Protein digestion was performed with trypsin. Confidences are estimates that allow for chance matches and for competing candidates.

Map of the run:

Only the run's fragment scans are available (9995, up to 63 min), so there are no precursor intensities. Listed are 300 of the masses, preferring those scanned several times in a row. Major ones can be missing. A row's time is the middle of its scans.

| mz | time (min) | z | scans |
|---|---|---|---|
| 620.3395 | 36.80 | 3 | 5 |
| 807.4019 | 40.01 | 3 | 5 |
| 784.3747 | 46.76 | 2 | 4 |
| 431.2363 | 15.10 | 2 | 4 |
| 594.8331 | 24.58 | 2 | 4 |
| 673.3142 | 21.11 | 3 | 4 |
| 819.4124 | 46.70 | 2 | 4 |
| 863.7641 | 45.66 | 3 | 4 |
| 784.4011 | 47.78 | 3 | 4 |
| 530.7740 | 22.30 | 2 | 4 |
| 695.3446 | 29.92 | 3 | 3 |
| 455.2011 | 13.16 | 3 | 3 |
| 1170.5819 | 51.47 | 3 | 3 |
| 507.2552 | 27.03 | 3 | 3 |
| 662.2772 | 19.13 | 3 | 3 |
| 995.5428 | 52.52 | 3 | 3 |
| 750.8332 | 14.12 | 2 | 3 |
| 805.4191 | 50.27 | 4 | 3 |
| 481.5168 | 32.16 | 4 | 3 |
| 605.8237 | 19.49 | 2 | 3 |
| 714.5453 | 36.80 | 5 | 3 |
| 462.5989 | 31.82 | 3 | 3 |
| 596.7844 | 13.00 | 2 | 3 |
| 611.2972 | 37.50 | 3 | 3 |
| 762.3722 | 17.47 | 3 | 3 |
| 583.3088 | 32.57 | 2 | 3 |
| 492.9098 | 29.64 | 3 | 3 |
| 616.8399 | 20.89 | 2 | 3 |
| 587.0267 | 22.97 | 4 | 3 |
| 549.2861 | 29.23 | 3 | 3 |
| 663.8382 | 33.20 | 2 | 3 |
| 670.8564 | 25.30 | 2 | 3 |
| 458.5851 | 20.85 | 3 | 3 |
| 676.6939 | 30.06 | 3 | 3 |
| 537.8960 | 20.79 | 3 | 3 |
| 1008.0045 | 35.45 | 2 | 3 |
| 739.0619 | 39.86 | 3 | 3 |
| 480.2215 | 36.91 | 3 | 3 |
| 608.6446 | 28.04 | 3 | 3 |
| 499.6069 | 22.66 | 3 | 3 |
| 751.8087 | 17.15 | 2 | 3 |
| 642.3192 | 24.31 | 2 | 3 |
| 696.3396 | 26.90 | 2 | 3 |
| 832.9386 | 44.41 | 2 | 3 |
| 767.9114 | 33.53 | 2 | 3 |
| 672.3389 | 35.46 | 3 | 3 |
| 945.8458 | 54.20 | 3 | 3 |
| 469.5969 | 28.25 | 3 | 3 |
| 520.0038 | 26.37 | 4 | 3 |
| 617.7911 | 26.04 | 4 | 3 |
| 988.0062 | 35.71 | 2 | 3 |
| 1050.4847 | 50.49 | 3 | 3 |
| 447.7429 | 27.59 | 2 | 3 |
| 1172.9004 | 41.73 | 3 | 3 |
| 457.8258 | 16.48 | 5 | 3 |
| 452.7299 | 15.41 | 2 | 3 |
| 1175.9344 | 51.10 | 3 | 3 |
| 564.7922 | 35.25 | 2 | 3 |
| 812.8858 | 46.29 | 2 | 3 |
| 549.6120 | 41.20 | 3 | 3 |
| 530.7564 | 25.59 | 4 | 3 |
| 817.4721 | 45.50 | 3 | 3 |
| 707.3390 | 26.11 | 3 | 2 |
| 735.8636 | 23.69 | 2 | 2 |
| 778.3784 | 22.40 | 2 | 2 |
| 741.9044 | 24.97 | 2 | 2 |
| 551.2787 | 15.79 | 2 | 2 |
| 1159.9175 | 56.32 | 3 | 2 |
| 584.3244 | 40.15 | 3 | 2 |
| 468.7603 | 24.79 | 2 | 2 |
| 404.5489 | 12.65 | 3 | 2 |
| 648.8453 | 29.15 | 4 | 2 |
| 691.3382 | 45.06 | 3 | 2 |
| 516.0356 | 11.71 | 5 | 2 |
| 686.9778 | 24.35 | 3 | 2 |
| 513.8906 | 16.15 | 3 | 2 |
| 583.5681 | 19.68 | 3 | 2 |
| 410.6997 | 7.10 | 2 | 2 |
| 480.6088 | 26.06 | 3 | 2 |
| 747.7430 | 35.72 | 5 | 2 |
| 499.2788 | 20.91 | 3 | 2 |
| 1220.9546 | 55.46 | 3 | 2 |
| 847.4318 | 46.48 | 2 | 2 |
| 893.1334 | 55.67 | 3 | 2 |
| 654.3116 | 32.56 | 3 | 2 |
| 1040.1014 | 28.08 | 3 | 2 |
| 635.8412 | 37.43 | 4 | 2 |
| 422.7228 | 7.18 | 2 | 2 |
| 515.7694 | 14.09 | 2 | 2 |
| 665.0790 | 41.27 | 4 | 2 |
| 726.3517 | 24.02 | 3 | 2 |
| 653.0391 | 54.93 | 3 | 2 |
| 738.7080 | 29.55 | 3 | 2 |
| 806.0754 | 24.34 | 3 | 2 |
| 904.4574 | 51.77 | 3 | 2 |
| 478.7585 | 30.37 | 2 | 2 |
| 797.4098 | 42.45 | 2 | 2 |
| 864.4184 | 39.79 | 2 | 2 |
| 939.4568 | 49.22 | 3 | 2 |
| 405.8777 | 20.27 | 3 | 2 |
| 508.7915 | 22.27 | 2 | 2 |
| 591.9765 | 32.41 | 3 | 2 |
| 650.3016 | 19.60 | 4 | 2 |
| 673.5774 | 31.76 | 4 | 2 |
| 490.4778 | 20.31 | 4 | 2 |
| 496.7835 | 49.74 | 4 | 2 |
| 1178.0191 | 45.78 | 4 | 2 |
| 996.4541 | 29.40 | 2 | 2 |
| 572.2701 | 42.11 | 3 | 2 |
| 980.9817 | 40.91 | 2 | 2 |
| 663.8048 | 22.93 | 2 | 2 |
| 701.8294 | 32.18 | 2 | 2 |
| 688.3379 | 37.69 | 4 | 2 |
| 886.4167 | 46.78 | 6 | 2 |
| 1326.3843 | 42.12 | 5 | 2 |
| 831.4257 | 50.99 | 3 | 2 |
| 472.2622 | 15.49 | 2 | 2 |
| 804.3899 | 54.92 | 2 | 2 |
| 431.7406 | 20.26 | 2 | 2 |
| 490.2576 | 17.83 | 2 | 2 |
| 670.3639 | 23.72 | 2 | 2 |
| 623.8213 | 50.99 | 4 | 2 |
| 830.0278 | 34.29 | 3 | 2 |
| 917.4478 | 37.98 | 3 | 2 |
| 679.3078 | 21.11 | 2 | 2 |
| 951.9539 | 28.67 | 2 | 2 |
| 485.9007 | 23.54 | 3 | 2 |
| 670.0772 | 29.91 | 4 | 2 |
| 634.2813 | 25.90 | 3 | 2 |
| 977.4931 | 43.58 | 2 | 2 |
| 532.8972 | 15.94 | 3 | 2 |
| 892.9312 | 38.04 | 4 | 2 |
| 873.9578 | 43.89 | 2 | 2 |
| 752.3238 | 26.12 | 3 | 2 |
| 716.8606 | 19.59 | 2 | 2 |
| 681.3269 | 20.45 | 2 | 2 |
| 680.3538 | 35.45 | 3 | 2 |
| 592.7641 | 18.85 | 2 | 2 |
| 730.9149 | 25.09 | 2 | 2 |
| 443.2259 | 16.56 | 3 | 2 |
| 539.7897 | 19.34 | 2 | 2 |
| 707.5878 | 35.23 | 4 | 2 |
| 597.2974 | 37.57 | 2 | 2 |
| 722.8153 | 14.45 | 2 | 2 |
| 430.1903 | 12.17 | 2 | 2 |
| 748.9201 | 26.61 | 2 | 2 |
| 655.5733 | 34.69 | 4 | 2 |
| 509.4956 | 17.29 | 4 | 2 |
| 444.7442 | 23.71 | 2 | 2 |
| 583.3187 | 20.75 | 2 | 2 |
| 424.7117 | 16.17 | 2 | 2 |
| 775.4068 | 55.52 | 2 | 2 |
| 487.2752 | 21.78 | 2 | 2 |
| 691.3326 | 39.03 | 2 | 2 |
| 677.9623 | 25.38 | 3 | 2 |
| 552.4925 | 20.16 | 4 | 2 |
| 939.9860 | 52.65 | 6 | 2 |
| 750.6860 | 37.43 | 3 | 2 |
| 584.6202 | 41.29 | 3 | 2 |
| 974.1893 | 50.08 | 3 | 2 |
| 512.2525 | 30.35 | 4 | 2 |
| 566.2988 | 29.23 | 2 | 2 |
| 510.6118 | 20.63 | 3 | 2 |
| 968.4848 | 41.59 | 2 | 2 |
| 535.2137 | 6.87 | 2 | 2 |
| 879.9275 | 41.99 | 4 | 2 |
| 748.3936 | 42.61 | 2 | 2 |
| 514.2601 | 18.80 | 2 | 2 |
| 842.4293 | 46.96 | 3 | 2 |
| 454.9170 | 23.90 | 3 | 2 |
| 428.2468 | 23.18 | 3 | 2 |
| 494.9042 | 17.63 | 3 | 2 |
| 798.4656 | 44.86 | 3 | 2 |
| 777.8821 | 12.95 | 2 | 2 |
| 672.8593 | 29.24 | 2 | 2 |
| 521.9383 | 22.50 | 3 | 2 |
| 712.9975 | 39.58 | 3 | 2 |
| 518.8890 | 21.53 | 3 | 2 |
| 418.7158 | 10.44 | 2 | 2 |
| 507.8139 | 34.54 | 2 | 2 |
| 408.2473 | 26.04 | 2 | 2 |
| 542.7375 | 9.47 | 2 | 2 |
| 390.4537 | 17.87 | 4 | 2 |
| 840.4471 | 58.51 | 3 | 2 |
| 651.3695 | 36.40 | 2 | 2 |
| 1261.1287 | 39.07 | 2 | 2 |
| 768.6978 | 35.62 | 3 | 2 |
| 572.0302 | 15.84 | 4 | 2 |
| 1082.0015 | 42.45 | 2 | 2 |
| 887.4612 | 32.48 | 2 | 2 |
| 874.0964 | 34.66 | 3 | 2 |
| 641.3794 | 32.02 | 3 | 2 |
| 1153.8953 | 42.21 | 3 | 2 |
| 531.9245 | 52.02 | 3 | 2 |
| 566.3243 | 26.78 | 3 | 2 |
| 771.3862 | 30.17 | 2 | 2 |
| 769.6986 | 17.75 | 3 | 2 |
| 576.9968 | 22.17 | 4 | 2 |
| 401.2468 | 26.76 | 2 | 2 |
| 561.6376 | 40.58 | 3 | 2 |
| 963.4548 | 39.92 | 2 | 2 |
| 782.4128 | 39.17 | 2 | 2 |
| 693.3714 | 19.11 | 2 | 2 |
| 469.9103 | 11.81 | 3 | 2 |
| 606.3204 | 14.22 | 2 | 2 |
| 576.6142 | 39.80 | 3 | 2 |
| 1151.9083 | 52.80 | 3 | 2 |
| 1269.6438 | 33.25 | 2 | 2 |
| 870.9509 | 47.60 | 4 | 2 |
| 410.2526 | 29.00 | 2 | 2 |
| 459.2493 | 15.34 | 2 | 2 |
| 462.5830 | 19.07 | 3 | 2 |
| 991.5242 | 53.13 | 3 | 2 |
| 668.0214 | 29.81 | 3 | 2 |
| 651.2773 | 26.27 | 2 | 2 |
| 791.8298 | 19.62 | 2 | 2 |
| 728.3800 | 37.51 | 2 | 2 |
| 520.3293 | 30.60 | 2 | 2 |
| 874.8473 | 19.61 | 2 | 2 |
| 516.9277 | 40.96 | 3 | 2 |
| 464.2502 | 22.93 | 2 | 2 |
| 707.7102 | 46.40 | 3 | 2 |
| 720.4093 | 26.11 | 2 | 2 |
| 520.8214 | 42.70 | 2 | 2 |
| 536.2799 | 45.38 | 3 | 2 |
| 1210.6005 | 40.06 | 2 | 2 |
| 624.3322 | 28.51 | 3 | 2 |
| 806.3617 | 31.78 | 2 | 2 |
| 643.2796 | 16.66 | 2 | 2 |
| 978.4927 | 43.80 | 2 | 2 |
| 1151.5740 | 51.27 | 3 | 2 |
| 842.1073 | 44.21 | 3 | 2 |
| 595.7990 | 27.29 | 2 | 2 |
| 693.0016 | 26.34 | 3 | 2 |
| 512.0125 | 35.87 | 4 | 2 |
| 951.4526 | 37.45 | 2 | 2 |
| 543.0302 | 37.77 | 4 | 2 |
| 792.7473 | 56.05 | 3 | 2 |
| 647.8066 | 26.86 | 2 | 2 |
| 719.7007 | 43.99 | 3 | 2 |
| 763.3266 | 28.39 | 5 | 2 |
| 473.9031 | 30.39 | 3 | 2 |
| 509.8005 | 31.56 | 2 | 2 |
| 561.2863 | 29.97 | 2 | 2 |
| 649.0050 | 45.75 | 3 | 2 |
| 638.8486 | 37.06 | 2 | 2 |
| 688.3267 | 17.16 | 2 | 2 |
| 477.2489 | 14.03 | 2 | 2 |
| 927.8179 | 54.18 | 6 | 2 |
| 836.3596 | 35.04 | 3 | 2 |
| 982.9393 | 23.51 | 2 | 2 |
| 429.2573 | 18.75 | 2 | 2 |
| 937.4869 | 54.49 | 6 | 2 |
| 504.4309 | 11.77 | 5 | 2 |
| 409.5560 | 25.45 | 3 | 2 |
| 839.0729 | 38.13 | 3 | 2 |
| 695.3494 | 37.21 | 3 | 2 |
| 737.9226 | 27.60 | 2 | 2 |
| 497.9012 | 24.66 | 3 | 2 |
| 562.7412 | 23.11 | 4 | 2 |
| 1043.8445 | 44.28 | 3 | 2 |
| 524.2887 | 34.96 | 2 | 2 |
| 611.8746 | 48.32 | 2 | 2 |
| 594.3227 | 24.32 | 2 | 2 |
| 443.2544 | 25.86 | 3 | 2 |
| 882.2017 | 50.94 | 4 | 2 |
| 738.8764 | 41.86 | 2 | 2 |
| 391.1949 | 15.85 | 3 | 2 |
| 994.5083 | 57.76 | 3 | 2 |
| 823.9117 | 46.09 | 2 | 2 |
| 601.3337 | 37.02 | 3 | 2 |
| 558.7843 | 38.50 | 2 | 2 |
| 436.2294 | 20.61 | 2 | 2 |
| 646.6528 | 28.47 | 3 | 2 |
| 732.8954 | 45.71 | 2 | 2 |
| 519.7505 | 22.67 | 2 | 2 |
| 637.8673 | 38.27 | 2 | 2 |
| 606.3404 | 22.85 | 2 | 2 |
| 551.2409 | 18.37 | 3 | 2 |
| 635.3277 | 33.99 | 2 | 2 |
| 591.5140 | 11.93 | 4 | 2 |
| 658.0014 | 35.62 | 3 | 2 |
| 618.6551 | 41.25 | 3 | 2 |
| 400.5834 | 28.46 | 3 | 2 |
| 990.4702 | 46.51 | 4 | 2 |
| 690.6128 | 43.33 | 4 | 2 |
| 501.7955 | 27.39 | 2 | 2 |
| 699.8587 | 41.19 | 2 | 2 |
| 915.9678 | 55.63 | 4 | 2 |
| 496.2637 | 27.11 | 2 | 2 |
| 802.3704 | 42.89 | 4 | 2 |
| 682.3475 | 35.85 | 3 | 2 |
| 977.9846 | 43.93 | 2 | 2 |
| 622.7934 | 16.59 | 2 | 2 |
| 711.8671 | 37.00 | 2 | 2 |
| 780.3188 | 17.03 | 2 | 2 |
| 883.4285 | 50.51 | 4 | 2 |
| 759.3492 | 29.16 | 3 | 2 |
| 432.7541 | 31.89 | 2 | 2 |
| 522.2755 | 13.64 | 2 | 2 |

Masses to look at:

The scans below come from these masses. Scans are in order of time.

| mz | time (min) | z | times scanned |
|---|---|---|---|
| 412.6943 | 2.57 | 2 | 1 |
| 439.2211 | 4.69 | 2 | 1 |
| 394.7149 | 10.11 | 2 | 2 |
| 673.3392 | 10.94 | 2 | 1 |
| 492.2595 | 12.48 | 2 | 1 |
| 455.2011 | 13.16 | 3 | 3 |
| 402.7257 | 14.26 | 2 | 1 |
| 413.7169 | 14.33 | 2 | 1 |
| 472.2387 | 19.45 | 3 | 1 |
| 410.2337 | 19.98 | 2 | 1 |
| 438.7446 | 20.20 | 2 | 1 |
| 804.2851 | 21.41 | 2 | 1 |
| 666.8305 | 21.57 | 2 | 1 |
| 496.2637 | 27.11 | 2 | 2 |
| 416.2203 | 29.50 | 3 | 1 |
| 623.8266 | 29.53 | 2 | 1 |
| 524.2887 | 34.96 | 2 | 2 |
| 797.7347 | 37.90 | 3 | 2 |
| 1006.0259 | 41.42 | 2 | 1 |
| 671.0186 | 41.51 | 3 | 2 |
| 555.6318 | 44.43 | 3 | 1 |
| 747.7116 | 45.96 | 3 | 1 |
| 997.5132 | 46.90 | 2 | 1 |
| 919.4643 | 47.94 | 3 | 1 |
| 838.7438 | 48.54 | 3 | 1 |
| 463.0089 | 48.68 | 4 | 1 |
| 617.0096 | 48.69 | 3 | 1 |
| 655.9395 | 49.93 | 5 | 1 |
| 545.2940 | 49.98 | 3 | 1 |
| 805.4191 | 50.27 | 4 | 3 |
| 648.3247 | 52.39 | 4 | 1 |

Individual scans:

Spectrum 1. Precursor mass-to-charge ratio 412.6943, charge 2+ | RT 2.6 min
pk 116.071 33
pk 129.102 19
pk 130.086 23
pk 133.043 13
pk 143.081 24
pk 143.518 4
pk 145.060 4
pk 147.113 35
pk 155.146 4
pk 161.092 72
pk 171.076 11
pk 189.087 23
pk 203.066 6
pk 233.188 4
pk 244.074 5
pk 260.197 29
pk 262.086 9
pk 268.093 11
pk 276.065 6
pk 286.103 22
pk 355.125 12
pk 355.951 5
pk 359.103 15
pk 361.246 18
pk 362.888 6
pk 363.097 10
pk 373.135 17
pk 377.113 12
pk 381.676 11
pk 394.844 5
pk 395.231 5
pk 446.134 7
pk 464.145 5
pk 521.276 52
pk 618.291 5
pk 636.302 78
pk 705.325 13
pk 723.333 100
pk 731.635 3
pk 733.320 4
Potential peptides:
1. TSDC[Carbamidomethyl]TLK (high, 99%)
Ion assignments:
ion	m/z
y1-18	129.102
y1-17	130.086
imm C(cam)	133.043
y1	147.113
a2	161.092
b2-18	171.076
b2	189.087
int(SD)	203.066
int(C[Carbamidomethyl]T-18)	244.074
y2	260.197
int(C[Carbamidomethyl]T)	262.086
int(DC[Carbamidomethyl])	276.065
b3-18	286.103
int(DC[Carbamidomethyl]T-18)	359.103
y3	361.246
int(SDC[Carbamidomethyl])	363.097
int(DC[Carbamidomethyl]T)	377.113
b4-18	446.134
b4	464.145
y4	521.276
y5-18	618.291
y5	636.302
y6-18	705.325
y6	723.333

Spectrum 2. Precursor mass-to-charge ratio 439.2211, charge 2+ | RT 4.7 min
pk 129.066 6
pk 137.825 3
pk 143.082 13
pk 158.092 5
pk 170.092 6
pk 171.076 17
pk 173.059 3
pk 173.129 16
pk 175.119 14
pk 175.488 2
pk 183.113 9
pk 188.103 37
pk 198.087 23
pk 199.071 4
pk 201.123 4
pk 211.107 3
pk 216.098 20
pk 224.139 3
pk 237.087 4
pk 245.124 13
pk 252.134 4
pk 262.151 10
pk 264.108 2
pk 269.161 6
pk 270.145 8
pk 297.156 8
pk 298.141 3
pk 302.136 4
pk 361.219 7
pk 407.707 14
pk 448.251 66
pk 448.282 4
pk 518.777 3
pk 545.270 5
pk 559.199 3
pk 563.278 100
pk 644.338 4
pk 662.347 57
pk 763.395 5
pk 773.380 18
Potential peptides:
1. NTVDSVSR (high, 99%)
Ion assignments:
ion	m/z
y1-17	158.092
int(TV-28)	173.129
y1	175.119
int(TV-18)	183.113
a2	188.103
b2-18	198.087
b2-17	199.071
int(TV)	201.123
b2	216.098
y2-17	245.124
y2	262.151
b3-18	297.156
b3-17	298.141
int(VDS)	302.136
y3	361.219
y4	448.251
y5-18	545.270
y5	563.278
y6-18	644.338
y6	662.347
y7	763.395

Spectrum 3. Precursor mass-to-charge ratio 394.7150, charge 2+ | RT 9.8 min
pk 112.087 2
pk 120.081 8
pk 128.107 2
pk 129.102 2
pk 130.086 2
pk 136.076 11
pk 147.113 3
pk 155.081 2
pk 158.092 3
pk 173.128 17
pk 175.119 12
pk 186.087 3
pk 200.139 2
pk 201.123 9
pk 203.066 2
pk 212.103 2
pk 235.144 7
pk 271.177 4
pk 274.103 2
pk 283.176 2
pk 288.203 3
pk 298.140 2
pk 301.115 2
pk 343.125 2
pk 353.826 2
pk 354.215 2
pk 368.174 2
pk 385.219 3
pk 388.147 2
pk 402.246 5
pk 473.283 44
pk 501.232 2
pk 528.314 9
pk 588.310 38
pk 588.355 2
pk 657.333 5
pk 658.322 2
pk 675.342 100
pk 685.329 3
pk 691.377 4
Potential peptides:
1. ISDANLR (high, 99%)
Ion assignments:
ion	m/z
imm R-17	112.087
y1-17	158.092
a2	173.128
y1	175.119
int(AN)	186.087
b2	201.123
int(SD)	203.066
y2-17	271.177
int(SDA)	274.103
y2	288.203
b3-18	298.140
int(DAN)	301.115
y3-17	385.219
int(SDAN)	388.147
y3	402.246
y4	473.283
b5	501.232
y5	588.310
y6-18	657.333
y6-17	658.322
y6	675.342

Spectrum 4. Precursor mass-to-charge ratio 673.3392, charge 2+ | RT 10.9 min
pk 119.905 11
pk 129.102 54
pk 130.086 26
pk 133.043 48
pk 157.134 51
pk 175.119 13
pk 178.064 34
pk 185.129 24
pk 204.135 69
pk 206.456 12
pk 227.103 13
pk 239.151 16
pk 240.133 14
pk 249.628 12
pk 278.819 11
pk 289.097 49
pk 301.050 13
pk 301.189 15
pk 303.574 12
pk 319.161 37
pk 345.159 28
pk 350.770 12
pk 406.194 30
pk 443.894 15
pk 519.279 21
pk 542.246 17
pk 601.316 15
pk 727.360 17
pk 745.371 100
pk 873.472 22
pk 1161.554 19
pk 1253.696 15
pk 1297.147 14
Potential peptides:
1. ALC[Carbamidomethyl]QKPEISN[Deamidated]GK (high, 99%)
Ion assignments:
ion	m/z
y1-18	129.102
y1-17	130.086
imm C(cam)	133.043
a2	157.134
b2	185.129
y2	204.135
int(PE)	227.103
int(C[Carbamidomethyl]Q)	289.097
y3	319.161
b3	345.159
y4	406.194
y5	519.279
int(PEISN[Deamidated])	542.246
b5	601.316
y7-18	727.360
y7	745.371
y8	873.472
y10	1161.554

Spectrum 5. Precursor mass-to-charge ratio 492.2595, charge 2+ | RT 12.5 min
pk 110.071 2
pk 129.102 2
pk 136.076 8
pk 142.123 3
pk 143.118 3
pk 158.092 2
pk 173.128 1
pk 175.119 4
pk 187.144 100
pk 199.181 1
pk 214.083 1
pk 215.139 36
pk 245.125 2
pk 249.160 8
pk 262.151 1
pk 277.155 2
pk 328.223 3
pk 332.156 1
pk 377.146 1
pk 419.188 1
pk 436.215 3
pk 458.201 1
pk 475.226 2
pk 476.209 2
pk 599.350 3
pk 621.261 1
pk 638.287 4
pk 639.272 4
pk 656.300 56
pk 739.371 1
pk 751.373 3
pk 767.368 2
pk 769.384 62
Potential peptides:
1. TIIYGSSSR (high, 99%)
Ion assignments:
ion	m/z
imm Y	136.076
y1-17	158.092
y1	175.119
a2	187.144
b2	215.139
y2-17	245.125
int(IY-28)	249.160
y2	262.151
int(IY)	277.155
b3	328.223
y3-17	332.156
y4-17	419.188
y4	436.215
y5-18	475.226
y5-17	476.209
y6-18	638.287
y6-17	639.272
y6	656.300
y7-18	751.373
y7	769.384

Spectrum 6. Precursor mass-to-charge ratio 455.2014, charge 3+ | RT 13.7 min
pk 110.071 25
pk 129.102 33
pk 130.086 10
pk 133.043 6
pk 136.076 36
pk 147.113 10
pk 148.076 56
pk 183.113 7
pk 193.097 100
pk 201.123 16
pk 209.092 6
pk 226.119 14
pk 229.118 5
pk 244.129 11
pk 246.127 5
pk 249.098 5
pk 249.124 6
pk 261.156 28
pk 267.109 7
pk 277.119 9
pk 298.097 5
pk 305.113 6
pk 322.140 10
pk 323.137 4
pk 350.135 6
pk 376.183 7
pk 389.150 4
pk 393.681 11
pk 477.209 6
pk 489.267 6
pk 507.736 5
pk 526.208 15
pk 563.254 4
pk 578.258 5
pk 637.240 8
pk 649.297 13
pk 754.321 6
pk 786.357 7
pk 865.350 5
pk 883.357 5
Potential peptides:
1. [Carbamidomethyl]-YEVEHC[Carbamidomethyl]LDNK (low, 60%)
2. YE[Carbamidomethyl]VEHC[Carbamidomethyl]LDNK (very low, 15%)
Ion assignments (top candidate):
ion	m/z
imm H	110.071
y1-18	129.102
y1-17	130.086
imm C(cam)	133.043
imm Y	136.076
y1	147.113
a1	193.097
int(EV-28)	201.123
int(EV)	229.118
y2-17	244.129
int(EH-18)	249.098
y2	261.156
int(EH)	267.109
int(HC[Carbamidomethyl])	298.097
a2	322.140
b2	350.135
y3	376.183
int(C[Carbamidomethyl]LD)	389.150
y6^2	393.681
y4	489.267
y8^2	507.736
int(VEHC[Carbamidomethyl])	526.208
y9-18^2	563.254
y5	649.297
y6	786.357

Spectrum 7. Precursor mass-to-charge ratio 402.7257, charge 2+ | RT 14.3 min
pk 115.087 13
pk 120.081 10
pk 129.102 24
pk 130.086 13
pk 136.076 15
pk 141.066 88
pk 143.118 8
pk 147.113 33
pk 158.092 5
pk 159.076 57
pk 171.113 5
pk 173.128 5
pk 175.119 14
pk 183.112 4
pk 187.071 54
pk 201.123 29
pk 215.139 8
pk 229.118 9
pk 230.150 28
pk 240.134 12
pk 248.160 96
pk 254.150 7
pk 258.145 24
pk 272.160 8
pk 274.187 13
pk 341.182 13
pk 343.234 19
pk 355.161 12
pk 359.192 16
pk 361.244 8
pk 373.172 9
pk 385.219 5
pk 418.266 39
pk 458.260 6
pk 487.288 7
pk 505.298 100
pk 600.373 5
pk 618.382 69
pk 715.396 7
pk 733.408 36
Potential peptides:
1. ADLSGITK (high, 99%)
Ion assignments:
ion	m/z
y1-18	129.102
y1-17	130.086
int(GI-28)	143.118
y1	147.113
a2	159.076
int(GI)	171.113
b2	187.071
y4-17^2	201.123
int(IT)	215.139
int(DL)	229.118
y2-18	230.150
int(LSG-18)	240.134
y2	248.160
int(LSG)	258.145
a3	272.160
y3-18	343.234
int(SGIT)	359.192
y3	361.244
int(DLSG)	373.172
y4	418.266
y5-18	487.288
y5	505.298
y6-18	600.373
y6	618.382
y7-18	715.396
y7	733.408

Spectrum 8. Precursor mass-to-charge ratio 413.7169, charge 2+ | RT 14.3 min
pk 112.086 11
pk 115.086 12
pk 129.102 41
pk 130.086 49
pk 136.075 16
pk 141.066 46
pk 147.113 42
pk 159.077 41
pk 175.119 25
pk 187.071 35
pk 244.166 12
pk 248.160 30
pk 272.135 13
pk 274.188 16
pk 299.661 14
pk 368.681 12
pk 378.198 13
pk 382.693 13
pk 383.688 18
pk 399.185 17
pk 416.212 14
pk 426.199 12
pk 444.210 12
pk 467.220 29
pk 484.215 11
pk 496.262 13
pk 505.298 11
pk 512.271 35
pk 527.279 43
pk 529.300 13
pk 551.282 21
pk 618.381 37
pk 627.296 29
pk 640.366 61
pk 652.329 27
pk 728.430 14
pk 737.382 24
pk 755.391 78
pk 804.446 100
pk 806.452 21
Potential peptides: none found

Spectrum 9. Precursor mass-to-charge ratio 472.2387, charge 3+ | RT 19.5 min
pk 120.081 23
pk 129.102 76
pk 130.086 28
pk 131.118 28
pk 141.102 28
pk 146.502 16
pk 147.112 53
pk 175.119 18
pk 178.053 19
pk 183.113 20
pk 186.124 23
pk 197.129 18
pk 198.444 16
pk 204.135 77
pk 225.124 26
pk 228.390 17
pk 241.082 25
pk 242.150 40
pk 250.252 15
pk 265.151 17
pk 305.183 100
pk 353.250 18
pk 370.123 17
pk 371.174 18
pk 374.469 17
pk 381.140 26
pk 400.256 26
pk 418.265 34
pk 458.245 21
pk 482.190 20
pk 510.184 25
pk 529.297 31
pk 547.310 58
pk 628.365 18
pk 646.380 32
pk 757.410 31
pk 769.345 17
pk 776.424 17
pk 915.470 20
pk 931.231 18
Potential peptides: unidentified

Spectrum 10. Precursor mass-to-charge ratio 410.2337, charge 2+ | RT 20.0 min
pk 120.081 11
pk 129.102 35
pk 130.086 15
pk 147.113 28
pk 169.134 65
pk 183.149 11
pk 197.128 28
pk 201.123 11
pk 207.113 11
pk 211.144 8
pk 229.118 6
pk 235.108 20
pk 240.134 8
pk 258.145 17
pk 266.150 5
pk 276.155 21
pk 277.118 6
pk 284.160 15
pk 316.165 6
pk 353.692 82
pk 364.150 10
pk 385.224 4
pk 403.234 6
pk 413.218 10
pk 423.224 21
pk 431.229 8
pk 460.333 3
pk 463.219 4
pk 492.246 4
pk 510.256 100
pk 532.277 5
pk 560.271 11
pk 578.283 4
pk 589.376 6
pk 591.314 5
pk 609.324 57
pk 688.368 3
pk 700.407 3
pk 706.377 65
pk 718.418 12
Potential peptides:
1. IPVSFEK (high, 99%)
Ion assignments:
ion	m/z
imm F	120.081
y1-18	129.102
y1-17	130.086
y1	147.113
int(PV-28)	169.134
a2	183.149
int(PV)	197.128
int(SF-28)	207.113
b2	211.144
int(SF)	235.108
y2-18	258.145
int(PVS-18)	266.150
y2	276.155
int(FE)	277.118
int(PVS)	284.160
y6^2	353.692
int(SFE)	364.150
y3	423.224
int(PVSF)	431.229
int(VSFE)	463.219
y4-18	492.246
y4	510.256
int(PVSFE)	560.271
y5-18	591.314
y5	609.324
y6-18	688.368
y6	706.377

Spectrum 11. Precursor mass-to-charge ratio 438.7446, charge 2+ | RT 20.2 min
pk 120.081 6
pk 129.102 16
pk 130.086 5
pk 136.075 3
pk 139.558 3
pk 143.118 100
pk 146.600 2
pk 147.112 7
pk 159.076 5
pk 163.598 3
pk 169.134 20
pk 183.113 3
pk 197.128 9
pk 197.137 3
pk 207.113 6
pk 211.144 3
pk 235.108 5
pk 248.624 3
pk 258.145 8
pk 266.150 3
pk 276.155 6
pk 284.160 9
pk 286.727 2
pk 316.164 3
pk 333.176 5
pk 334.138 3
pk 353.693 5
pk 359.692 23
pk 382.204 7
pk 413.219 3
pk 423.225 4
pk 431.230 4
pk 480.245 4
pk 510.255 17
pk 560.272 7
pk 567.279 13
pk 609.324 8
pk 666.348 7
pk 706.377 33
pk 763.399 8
Relative to scan 10, the neutral mass is about 57.02 Da heavier. Shared peaks include scan 10's y1, y2, y3, y4, y5, y6 and y6^2.
Potential peptides:
1. [Carbamidomethyl]-IPVSFEK (medium, 75%)
Ion assignments:
ion	m/z
imm F	120.081
y1-18	129.102
y1-17	130.086
a1	143.118
y1	147.112
int(PV-28)	169.134
int(PV)	197.128
int(SF-28)	207.113
int(SF)	235.108
y2-18	258.145
int(PVS-18)	266.150
y2	276.155
int(PVS)	284.160
y6^2	353.693
y3	423.225
int(PVSF)	431.230
y4	510.255
int(PVSFE)	560.272
y5	609.324
y6	706.377

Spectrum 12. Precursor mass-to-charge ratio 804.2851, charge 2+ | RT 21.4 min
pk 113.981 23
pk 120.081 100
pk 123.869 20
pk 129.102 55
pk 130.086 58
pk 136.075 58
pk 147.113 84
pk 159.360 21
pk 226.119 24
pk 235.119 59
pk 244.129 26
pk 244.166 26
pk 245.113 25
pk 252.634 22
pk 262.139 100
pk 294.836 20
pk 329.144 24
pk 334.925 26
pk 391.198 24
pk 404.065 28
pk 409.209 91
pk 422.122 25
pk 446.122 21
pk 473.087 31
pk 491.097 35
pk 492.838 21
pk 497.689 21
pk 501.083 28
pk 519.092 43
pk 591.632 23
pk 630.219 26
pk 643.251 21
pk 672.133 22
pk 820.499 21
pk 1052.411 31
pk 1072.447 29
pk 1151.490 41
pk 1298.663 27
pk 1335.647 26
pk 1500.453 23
Potential peptides: no reliable match

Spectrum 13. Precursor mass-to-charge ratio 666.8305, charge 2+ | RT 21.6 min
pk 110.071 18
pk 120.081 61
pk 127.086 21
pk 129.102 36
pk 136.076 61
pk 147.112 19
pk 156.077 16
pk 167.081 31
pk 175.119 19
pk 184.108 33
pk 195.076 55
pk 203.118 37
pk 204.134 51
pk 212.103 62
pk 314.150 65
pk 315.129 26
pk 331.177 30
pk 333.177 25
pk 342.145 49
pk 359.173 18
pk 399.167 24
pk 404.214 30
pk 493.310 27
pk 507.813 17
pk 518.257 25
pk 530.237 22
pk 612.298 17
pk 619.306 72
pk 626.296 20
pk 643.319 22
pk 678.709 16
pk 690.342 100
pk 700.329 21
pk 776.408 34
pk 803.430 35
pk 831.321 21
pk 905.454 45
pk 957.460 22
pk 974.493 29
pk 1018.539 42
Potential peptides:
1. [Delta:H(2)C(2)]-QGFGNIATNAEGK (medium, 75%)
Ion assignments:
ion	m/z
imm F	120.081
a1	127.086
y1-18	129.102
y1	147.112
a2	184.108
b2-17	195.076
y2	204.134
b2	212.103
int(NAE)	315.129
a3	331.177
y3	333.177
b3-17	342.145
b3	359.173
b4-17	399.167
y4	404.214
y5	518.257
b5	530.237
y6	619.306
b6-17	626.296
b6	643.319
y7	690.342
y8	803.430
y10-17	957.460
y10	974.493

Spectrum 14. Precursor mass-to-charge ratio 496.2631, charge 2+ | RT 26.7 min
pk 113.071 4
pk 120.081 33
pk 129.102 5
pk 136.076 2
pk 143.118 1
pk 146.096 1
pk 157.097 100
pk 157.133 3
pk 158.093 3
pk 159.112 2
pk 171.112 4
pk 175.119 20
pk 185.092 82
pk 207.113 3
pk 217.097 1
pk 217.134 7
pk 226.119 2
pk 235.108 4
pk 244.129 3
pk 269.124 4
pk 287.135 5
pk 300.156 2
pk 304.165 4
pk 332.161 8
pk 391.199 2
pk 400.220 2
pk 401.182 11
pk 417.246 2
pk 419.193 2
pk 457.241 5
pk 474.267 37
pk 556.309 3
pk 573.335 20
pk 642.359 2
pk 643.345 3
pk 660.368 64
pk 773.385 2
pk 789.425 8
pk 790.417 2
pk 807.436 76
Potential peptides:
1. [Delta:H(2)C(2)]-SAFSVGLER (medium, 80%)
Ion assignments:
ion	m/z
imm F	120.081
int(GL-28)	143.118
a2	157.097
y1-17	158.093
int(GL)	171.112
y1	175.119
b2	185.092
int(FS-28)	207.113
int(FS-18)	217.097
int(SVG-18)	226.119
int(FS)	235.108
int(SVG)	244.129
y2-17	287.135
int(GLE)	300.156
y2	304.165
b3	332.161
a4	391.199
y3-17	400.220
b4-18	401.182
y3	417.246
b4	419.193
y4-17	457.241
y4	474.267
y5-17	556.309
y5	573.335
y6-18	642.359
y6-17	643.345
y6	660.368
y7-18	789.425
y7-17	790.417
y7	807.436

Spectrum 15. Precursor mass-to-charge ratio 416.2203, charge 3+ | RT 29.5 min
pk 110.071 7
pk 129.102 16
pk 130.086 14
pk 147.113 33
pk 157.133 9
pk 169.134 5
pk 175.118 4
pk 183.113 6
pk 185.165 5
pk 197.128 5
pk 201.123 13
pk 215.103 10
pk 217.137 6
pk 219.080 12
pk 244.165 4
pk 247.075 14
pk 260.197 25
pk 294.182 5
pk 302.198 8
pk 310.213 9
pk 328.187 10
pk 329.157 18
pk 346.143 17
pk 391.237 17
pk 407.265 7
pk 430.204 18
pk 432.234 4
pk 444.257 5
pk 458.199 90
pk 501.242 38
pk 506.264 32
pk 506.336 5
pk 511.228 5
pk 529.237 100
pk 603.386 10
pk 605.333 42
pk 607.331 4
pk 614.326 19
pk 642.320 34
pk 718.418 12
Potential peptides:
1. RDGEALVDMLK (high, 99%)
Ion assignments:
ion	m/z
y1-18	129.102
y1-17	130.086
y1	147.113
int(VD)	215.103
int(DM-28)	219.080
int(DM)	247.075
y2	260.197
int(LVD)	328.187
b3	329.157
int(VDM)	346.143
y3	391.237
a4	430.204
b4	458.199
a5	501.242
y4	506.264
b5-18	511.228
b5	529.237
y5	605.333
a6	614.326
b6	642.320
y6	718.418

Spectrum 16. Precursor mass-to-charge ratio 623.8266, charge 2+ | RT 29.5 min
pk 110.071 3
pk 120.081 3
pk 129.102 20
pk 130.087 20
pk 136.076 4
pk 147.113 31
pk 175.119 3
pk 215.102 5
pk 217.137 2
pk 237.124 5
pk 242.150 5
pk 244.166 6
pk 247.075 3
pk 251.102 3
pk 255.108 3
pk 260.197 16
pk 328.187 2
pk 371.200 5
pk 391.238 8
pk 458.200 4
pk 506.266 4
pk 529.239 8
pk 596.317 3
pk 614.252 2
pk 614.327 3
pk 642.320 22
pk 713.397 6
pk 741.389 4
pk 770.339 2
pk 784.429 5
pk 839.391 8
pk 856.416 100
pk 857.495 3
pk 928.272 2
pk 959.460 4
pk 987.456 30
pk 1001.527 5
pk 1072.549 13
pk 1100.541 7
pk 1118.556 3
The same neutral mass as scan 15, in a different charge state and at about the same time. Shared peaks include scan 15's b4, b5, b6, y1, y2, y3 and y4.
Potential peptides:
1. RDGEALVDMLK (high, 99%)
Ion assignments:
ion	m/z
y1-18	129.102
y1-17	130.087
y1	147.113
int(VD)	215.102
int(DM)	247.075
b2-17	255.108
y2	260.197
int(LVD)	328.187
b7^2	371.200
y3	391.238
b4	458.200
y4	506.266
b5	529.239
a6	614.327
b6	642.320
a7	713.397
b7	741.389
b8-17	839.391
b8	856.416
a9	959.460
b9	987.456
a10	1072.549
b10	1100.541

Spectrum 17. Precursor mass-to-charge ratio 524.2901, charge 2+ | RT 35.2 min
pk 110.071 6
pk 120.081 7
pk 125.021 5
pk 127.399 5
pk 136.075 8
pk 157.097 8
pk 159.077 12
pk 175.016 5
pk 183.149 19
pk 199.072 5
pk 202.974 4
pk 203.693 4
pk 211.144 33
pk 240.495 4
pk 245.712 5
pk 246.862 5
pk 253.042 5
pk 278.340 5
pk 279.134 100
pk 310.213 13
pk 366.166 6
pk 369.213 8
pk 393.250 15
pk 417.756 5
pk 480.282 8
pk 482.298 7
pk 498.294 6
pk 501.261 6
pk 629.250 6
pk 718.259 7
Potential peptides:
1. TGIPIVTSPY (high, 99%)
Ion assignments:
ion	m/z
imm Y	136.075
b2	159.077
int(IP-28)	183.149
int(IP)	211.144
y2	279.134
int(PIV)	310.213
y3	366.166
b4	369.213
b5	482.298
int(PIVTS)	498.294

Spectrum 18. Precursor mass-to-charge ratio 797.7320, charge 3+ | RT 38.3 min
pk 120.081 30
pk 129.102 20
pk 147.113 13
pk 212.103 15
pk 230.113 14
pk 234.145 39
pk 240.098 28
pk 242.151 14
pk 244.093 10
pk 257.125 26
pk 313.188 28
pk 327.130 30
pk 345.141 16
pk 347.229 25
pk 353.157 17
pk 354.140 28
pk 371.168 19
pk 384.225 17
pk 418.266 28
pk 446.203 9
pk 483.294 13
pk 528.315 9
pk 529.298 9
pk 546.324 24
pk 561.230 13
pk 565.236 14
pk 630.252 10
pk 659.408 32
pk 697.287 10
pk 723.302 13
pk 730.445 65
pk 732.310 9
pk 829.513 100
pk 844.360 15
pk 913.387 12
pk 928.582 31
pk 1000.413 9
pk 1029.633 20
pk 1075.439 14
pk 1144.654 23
Potential peptides:
1. QQNPN[Deamidated]GGFSSTQDTVVALQALSK (fairly high, 90%)
Ion assignments:
ion	m/z
imm F	120.081
y1-18	129.102
y1	147.113
int(NP)	212.103
int(TQ)	230.113
y2	234.145
b2-17	240.098
int(LQ)	242.151
int(QD)	244.093
b2	257.125
int(ALQ)	313.188
int(NPN[Deamidated])	327.130
int(TQD)	345.141
y3	347.229
b3-18	353.157
b3-17	354.140
b3	371.168
int(ALQA)	384.225
y4	418.266
y5-18	528.315
y5-17	529.298
y5	546.324
int(PN[Deamidated]GGFS)	561.230
b5-18	565.236
y6	659.408
b7	697.287
y7	730.445
y8	829.513
b8	844.360
b9-18	913.387
y9	928.582
b10-18	1000.413
y10	1029.633
y11	1144.654

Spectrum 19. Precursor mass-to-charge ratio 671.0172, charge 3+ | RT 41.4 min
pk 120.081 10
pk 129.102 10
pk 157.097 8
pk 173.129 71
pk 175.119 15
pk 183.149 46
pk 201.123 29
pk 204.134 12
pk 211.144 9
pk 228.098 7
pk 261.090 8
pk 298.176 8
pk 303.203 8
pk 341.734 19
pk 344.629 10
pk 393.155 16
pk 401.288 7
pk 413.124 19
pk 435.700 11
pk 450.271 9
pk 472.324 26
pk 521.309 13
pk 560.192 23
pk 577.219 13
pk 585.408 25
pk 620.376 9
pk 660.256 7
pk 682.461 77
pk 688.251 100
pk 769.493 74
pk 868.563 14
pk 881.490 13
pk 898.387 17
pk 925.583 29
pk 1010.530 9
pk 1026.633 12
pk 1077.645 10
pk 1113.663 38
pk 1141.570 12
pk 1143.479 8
Potential peptides:
1. C[Carbamidomethyl]DHFQPISTGVSPLALIR (high, 99%)
Ion assignments:
ion	m/z
imm F	120.081
int(GV-28)	129.102
int(GV)	157.097
y1	175.119
int(PI-28)	183.149
int(PI)	211.144
int(PIS)	298.176
y6^2	341.734
b5^2	344.629
b6^2	393.155
y3	401.288
b3	413.124
y4	472.324
b4	560.192
y5	585.408
a5	660.256
y6	682.461
b5	688.251
y7	769.493
y8	868.563
b7	898.387
y9	925.583
y10	1026.633
y11	1113.663
b10	1143.479
Likely interfering peptide: TVMENFVAFVGK, 2+, precursor 671.35. Ions: b2 201.123, y2 204.134, y3 303.203, y4 450.271, y5 521.309, y6 620.376, y8 881.490, y9 1010.530, y10 1141.570

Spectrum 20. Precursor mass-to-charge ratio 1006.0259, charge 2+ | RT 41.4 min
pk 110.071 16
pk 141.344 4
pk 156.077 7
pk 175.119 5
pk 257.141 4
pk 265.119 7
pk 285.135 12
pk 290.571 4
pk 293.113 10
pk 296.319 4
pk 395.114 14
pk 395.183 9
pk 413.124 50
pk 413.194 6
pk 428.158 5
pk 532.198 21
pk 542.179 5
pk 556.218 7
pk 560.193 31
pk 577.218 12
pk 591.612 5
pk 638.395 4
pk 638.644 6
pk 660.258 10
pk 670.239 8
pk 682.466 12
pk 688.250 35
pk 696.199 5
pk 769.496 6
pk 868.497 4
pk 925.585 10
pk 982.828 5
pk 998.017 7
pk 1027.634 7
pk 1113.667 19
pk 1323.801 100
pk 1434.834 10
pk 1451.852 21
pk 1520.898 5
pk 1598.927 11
Same neutral mass as scan 19, in a different charge state and at about the same time. Recurring here: that scan's b3, b4, b5, y1, y6, y7, y9 and y11.
Potential peptides:
1. C[Carbamidomethyl]DHFQPISTGVSPLALIR (high, 99%)
Ion assignments:
ion	m/z
imm H	110.071
y1	175.119
int(HF-28)	257.141
int(HF)	285.135
b3-18	395.114
b3	413.124
int(HFQ)	413.194
a4	532.198
b4-18	542.179
b4	560.193
a5	660.258
b5-18	670.239
y6	682.466
b5	688.250
y7	769.496
y16^2	868.497
y9	925.585
y11	1113.667
y13	1323.801
y14-17	1434.834
y14	1451.852
y15	1598.927

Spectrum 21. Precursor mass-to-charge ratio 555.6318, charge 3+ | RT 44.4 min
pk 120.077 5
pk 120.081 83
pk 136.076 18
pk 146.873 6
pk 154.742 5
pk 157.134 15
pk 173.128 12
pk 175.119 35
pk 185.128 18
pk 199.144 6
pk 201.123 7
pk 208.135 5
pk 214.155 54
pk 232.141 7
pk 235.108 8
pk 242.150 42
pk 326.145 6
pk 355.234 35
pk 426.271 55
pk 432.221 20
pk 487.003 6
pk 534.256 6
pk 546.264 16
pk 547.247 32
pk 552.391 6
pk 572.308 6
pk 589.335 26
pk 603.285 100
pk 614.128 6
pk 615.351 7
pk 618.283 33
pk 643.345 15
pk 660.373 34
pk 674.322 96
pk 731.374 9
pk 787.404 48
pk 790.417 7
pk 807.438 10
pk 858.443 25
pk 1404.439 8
Potential peptides:
1. [Carbamidomethyl]-ALLAYAFALAGNQER (medium, 70%)
Ion assignments:
ion	m/z
imm F	120.081
imm Y	136.076
int(LA-28)	157.134
y1	175.119
int(LA)	185.128
a2	214.155
int(AY)	235.108
b2	242.150
b3	355.234
b4	426.271
y3	432.221
y4	546.264
b5	589.335
y5	603.285
b6	660.373
y6	674.322
y7	787.404
b7	807.438
y8	858.443

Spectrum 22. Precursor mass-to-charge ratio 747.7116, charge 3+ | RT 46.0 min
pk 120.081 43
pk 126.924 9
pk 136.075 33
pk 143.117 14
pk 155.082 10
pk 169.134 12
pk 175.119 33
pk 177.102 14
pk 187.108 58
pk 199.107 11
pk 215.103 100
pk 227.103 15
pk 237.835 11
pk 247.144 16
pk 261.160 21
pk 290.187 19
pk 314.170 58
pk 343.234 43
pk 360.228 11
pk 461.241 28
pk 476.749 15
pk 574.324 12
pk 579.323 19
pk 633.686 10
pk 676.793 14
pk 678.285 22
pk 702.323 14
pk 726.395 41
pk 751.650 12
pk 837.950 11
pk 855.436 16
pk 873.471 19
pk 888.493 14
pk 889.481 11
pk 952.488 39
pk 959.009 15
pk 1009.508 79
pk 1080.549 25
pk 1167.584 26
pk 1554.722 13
Potential peptides:
1. DVVFLIDGSQSAGPEFQYIR (high, 99%)
Ion assignments:
ion	m/z
imm F	120.081
imm Y	136.075
int(GP)	155.082
y1	175.119
a2	187.108
int(PE-28)	199.107
b2	215.103
int(PE)	227.103
int(VF)	247.144
int(FL)	261.160
b3	314.170
int(VFL)	360.228
b4	461.241
y7^2	476.749
b5	574.324
y4	579.323
y5	726.395
y6	855.436
y7	952.488
y8	1009.508
y9	1080.549
y10	1167.584
y14	1554.722

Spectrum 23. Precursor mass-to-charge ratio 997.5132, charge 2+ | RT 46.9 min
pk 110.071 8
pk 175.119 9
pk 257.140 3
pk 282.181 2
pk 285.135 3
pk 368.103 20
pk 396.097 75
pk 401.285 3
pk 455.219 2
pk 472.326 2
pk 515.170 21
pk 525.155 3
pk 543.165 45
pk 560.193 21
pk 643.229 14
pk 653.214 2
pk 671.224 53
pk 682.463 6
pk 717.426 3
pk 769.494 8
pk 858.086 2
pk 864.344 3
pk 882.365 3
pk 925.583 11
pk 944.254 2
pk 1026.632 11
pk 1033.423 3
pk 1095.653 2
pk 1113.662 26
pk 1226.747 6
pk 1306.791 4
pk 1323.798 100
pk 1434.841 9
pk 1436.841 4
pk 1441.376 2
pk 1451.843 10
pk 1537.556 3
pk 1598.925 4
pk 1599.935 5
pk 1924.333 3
Relative to scan 19, this peptide measures about 17.02 Da lighter. The peaks in common include scan 19's y1, y3, y4, y6, y7, y9, y10 and y11. Shifted by that mass: scan 19's b3 to 396.097, b4 to 543.165, b5 to 671.224.
Potential peptides:
1. C[Pyro-carbamidomethyl]DHFQPISTGVSPLALIR (medium, 70%)
Ion assignments:
ion	m/z
imm H	110.071
y1	175.119
int(HF-28)	257.140
int(PLA)	282.181
int(HF)	285.135
a3	368.103
b3	396.097
y3	401.285
y4	472.326
a4	515.170
b4-18	525.155
b4	543.165
a5	643.229
b5-18	653.214
b5	671.224
y6	682.463
y14-18^2	717.426
y7	769.494
y9	925.583
y10	1026.632
y11-18	1095.653
y11	1113.662
y12	1226.747
y13	1323.798
y14-17	1434.841
y15	1598.925
y15+i	1599.935

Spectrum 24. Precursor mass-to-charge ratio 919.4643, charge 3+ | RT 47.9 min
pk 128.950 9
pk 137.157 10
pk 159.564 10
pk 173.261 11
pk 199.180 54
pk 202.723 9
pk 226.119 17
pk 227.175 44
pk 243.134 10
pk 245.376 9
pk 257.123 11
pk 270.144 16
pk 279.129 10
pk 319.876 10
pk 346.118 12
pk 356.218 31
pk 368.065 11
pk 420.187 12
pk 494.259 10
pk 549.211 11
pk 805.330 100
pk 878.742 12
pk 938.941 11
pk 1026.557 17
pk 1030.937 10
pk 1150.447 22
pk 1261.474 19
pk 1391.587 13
Potential peptides:
1. LIEVSSPITLQALIQC[Carbamidomethyl]GQPQC[Carbamidomethyl]YTH (fairly high, 90%)
Ion assignments:
ion	m/z
a2	199.180
int(QP)	226.119
b2	227.175
int(IE)	243.134
y2	257.123
int(QC[Carbamidomethyl]G)	346.118
b3	356.218
y3	420.187
int(PQC[Carbamidomethyl]Y)	549.211
y6	805.330
y9	1150.447
y10-17	1261.474
y11	1391.587

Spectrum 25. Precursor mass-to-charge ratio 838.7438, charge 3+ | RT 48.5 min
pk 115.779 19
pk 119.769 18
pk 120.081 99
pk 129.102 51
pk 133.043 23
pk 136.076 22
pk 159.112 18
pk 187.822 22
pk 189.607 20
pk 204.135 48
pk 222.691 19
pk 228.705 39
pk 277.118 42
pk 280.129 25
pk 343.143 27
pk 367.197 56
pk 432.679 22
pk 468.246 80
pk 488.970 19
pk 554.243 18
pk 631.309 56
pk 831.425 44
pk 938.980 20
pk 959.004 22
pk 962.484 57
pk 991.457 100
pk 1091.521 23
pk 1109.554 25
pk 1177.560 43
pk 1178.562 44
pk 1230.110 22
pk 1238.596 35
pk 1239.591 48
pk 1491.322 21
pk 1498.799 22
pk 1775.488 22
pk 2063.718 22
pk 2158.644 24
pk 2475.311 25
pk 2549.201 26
Potential peptides:
1. KISFLEDEFEVSVC[Carbamidomethyl]SLYTYGK (high, 99%)
Ion assignments:
ion	m/z
imm F	120.081
y1-18	129.102
imm C(cam)	133.043
imm Y	136.076
y2	204.135
int(EF)	277.118
y3	367.197
y4	468.246
y5	631.309
y7	831.425
b8	962.484
y8	991.457
b9	1109.554
y10	1177.560
y10+i	1178.562
b10	1238.596
b10+i	1239.591

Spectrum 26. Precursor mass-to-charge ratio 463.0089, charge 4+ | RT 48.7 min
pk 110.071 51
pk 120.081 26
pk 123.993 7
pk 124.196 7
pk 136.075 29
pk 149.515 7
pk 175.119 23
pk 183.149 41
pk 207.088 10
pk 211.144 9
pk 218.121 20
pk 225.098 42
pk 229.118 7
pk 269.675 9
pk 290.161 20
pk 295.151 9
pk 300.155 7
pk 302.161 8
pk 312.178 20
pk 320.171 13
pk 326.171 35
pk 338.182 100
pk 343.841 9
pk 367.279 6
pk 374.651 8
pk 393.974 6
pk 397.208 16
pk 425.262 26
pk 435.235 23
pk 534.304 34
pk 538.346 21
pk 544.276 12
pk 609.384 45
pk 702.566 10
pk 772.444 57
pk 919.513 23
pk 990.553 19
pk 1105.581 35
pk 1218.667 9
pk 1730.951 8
Potential peptides:
1. HSIPVPLDAFYALIHR (high, 99%)
Ion assignments:
ion	m/z
imm H	110.071
imm F	120.081
imm Y	136.075
y1	175.119
int(IP-28)	183.149
b2-18	207.088
int(IP)	211.144
b4^2	218.121
b2	225.098
int(LD)	229.118
y4^2	269.675
y2-17	295.151
int(LDA)	300.155
y2	312.178
b3-18	320.171
int(PLD)	326.171
b3	338.182
int(PLDA)	397.208
y3	425.262
b4	435.235
b5	534.304
y4	538.346
int(PLDAF)	544.276
y5	609.384
y6	772.444
y7	919.513
y8	990.553
y9	1105.581
y10	1218.667

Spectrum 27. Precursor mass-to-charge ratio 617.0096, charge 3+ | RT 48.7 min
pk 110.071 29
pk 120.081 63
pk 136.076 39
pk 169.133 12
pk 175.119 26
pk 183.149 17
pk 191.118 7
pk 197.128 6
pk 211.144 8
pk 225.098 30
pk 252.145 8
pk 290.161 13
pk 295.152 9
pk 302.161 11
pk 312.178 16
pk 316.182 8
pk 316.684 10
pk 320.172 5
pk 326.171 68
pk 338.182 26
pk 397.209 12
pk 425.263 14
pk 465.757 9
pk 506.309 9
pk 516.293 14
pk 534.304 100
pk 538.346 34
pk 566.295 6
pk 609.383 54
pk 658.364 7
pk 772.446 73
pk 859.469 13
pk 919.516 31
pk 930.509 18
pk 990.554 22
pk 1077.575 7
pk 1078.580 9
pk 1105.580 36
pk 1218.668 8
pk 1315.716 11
Same neutral mass as scan 26, in a different charge state and at about the same time. Recurring here: scan 26's y3, y4, y5, y6, y7, y8, y9 and y10.
Potential peptides:
1. HSIPVPLDAFYALIHR (high, 99%)
Ion assignments:
ion	m/z
imm H	110.071
imm F	120.081
imm Y	136.076
int(PV-28)	169.133
y1	175.119
int(IP-28)	183.149
int(PV)	197.128
int(IP)	211.144
b2	225.098
y2-17	295.152
y2	312.178
b6^2	316.182
b3-18	320.172
int(PLD)	326.171
b3	338.182
int(PLDA)	397.209
y3	425.263
b9^2	465.757
a5	506.309
b5-18	516.293
b5	534.304
y4	538.346
y5	609.383
y11^2	658.364
y6	772.446
b8	859.469
y7	919.516
b9	930.509
y8	990.554
b10	1077.575
b10+i	1078.580
y9	1105.580
y10	1218.668
y11	1315.716

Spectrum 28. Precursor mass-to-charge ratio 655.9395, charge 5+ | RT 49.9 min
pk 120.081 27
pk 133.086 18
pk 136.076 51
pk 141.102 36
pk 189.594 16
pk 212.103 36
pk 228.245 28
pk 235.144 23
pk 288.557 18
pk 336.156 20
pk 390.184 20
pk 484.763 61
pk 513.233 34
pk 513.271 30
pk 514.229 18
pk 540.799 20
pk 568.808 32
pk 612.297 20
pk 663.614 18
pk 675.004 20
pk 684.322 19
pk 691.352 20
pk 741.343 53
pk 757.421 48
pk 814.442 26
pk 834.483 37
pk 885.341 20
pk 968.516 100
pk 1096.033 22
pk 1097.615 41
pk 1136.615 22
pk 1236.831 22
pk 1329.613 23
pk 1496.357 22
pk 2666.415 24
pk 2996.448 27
Potential peptides:
1. [Carbamidomethyl]-APSAEVEMTAYVILAHVTAQPAPNPEDLKR (very low, 35%)
Ion assignments:
ion	m/z
imm Y	136.076
int(TAY)	336.156
y8^2	484.763
b5	513.233
y10^2	568.808
b6	612.297
b7	741.343
y6	757.421
y8	968.516
y10	1136.615

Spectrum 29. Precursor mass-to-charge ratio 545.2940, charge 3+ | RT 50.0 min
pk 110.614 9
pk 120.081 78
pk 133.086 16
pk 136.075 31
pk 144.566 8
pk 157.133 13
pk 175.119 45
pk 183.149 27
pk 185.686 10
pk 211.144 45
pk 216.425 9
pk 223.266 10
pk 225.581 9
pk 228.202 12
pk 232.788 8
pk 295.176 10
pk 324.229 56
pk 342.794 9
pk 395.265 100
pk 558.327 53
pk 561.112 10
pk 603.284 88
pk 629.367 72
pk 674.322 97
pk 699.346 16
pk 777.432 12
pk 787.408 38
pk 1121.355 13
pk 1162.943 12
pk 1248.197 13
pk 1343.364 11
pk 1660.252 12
Potential peptides:
1. [Delta:H(2)C(2)]-ALLAYAFALAGNQER (fairly high, 90%)
Ion assignments:
ion	m/z
imm F	120.081
imm Y	136.075
y1	175.119
a2	183.149
b2	211.144
b3	324.229
b4	395.265
b5	558.327
y5	603.284
b6	629.367
y6	674.322
y7	787.408

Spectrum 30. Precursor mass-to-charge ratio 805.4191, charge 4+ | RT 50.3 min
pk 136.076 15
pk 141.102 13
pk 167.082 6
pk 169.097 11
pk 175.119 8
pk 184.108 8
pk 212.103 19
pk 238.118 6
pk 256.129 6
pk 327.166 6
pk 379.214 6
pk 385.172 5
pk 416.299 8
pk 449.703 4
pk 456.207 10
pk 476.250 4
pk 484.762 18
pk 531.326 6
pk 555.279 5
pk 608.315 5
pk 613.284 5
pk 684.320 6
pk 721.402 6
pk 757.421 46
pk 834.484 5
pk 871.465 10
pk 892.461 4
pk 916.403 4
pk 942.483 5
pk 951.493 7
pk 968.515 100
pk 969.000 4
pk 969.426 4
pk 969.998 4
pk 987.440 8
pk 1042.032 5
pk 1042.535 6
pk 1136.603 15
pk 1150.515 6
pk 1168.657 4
Potential peptides:
1. APSAEVEMTAYVILAHVTAQPAPNPEDLKR (high, 99%)
Ion assignments:
ion	m/z
imm Y	136.076
a2	141.102
b2	169.097
y1	175.119
int(PN-28)	184.108
int(PN)	212.103
b3-18	238.118
b3	256.129
b4	327.166
y6^2	379.214
int(PSAE)	385.172
y3	416.299
b5	456.207
y8-17^2	476.250
y8^2	484.762
y4	531.326
b6	555.279
int(PSAEVE)	613.284
b7	684.320
y6	757.421
y7	871.465
b9	916.403
b18^2	942.483
y8-17	951.493
y8	968.515
b19-18^2	969.000
b10-18	969.426
b10	987.440
b20^2	1042.032
b20^2+i	1042.535
y10	1136.603
b11	1150.515

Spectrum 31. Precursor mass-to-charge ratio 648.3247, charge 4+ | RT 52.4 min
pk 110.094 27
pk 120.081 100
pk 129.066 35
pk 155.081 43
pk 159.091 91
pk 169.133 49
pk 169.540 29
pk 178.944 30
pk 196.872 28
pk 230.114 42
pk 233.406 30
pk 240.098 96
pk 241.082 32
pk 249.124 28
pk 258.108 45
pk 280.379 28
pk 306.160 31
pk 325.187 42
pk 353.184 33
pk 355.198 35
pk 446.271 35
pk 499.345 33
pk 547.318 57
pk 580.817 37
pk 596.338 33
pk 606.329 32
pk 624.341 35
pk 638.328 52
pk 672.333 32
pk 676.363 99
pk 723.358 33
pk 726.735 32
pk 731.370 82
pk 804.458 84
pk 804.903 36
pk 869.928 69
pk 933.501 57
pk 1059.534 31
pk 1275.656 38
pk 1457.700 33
Potential peptides:
1. EQLGPVTQEFWDNLEKETASLR (high, 99%)
Ion assignments:
ion	m/z
imm F	120.081
int(GP)	155.081
imm W	159.091
a2	230.114
b2-18	240.098
b2-17	241.082
b2	258.108
b3-18	353.184
int(GPVT)	355.198
y4	446.271
y5	547.318
y10^2	580.817
a6	596.338
b6-18	606.329
b6	624.341
y11^2	638.328
y6	676.363
y12^2	731.370
y7	804.458
y13^2	804.903
y8	933.501
y11	1275.656

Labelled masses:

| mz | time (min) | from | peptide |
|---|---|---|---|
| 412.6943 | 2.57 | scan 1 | TSDC[Carbamidomethyl]TLK |
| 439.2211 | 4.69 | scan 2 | NTVDSVSR |
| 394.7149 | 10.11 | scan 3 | ISDANLR |
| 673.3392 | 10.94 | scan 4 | ALC[Carbamidomethyl]QKPEISN[Deamidated]GK |
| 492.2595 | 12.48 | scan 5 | TIIYGSSSR |
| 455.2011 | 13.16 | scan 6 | [Carbamidomethyl]-YEVEHC[Carbamidomethyl]LDNK (uncertain) |
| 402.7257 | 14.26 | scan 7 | ADLSGITK |
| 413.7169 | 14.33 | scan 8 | unknown |
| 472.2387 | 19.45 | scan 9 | unknown |
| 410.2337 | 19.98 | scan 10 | IPVSFEK |
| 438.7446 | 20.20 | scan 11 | [Carbamidomethyl]-IPVSFEK (uncertain) |
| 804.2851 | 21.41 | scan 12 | unknown |
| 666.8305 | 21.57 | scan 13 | [Delta:H(2)C(2)]-QGFGNIATNAEGK (uncertain) |
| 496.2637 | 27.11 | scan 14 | [Delta:H(2)C(2)]-SAFSVGLER (uncertain) |
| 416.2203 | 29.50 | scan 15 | RDGEALVDMLK |
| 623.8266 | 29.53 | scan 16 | RDGEALVDMLK |
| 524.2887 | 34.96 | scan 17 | TGIPIVTSPY |
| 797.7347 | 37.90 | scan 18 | QQNPN[Deamidated]GGFSSTQDTVVALQALSK |
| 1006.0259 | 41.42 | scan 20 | C[Carbamidomethyl]DHFQPISTGVSPLALIR |
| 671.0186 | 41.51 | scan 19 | C[Carbamidomethyl]DHFQPISTGVSPLALIR |
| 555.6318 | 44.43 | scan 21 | [Carbamidomethyl]-ALLAYAFALAGNQER (uncertain) |
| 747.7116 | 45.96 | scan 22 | DVVFLIDGSQSAGPEFQYIR |
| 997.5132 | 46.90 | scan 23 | C[Pyro-carbamidomethyl]DHFQPISTGVSPLALIR (uncertain) |
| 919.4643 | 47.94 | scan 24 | LIEVSSPITLQALIQC[Carbamidomethyl]GQPQC[Carbamidomethyl]YTH |
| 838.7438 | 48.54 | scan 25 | KISFLEDEFEVSVC[Carbamidomethyl]SLYTYGK |
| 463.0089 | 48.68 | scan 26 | HSIPVPLDAFYALIHR |
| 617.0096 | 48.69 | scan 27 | HSIPVPLDAFYALIHR |
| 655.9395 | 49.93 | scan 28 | [Carbamidomethyl]-APSAEVEMTAYVILAHVTAQPAPNPEDLKR (only a guess) |
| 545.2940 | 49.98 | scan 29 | [Delta:H(2)C(2)]-ALLAYAFALAGNQER |
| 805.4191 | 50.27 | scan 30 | APSAEVEMTAYVILAHVTAQPAPNPEDLKR |
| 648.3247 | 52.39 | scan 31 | EQLGPVTQEFWDNLEKETASLR |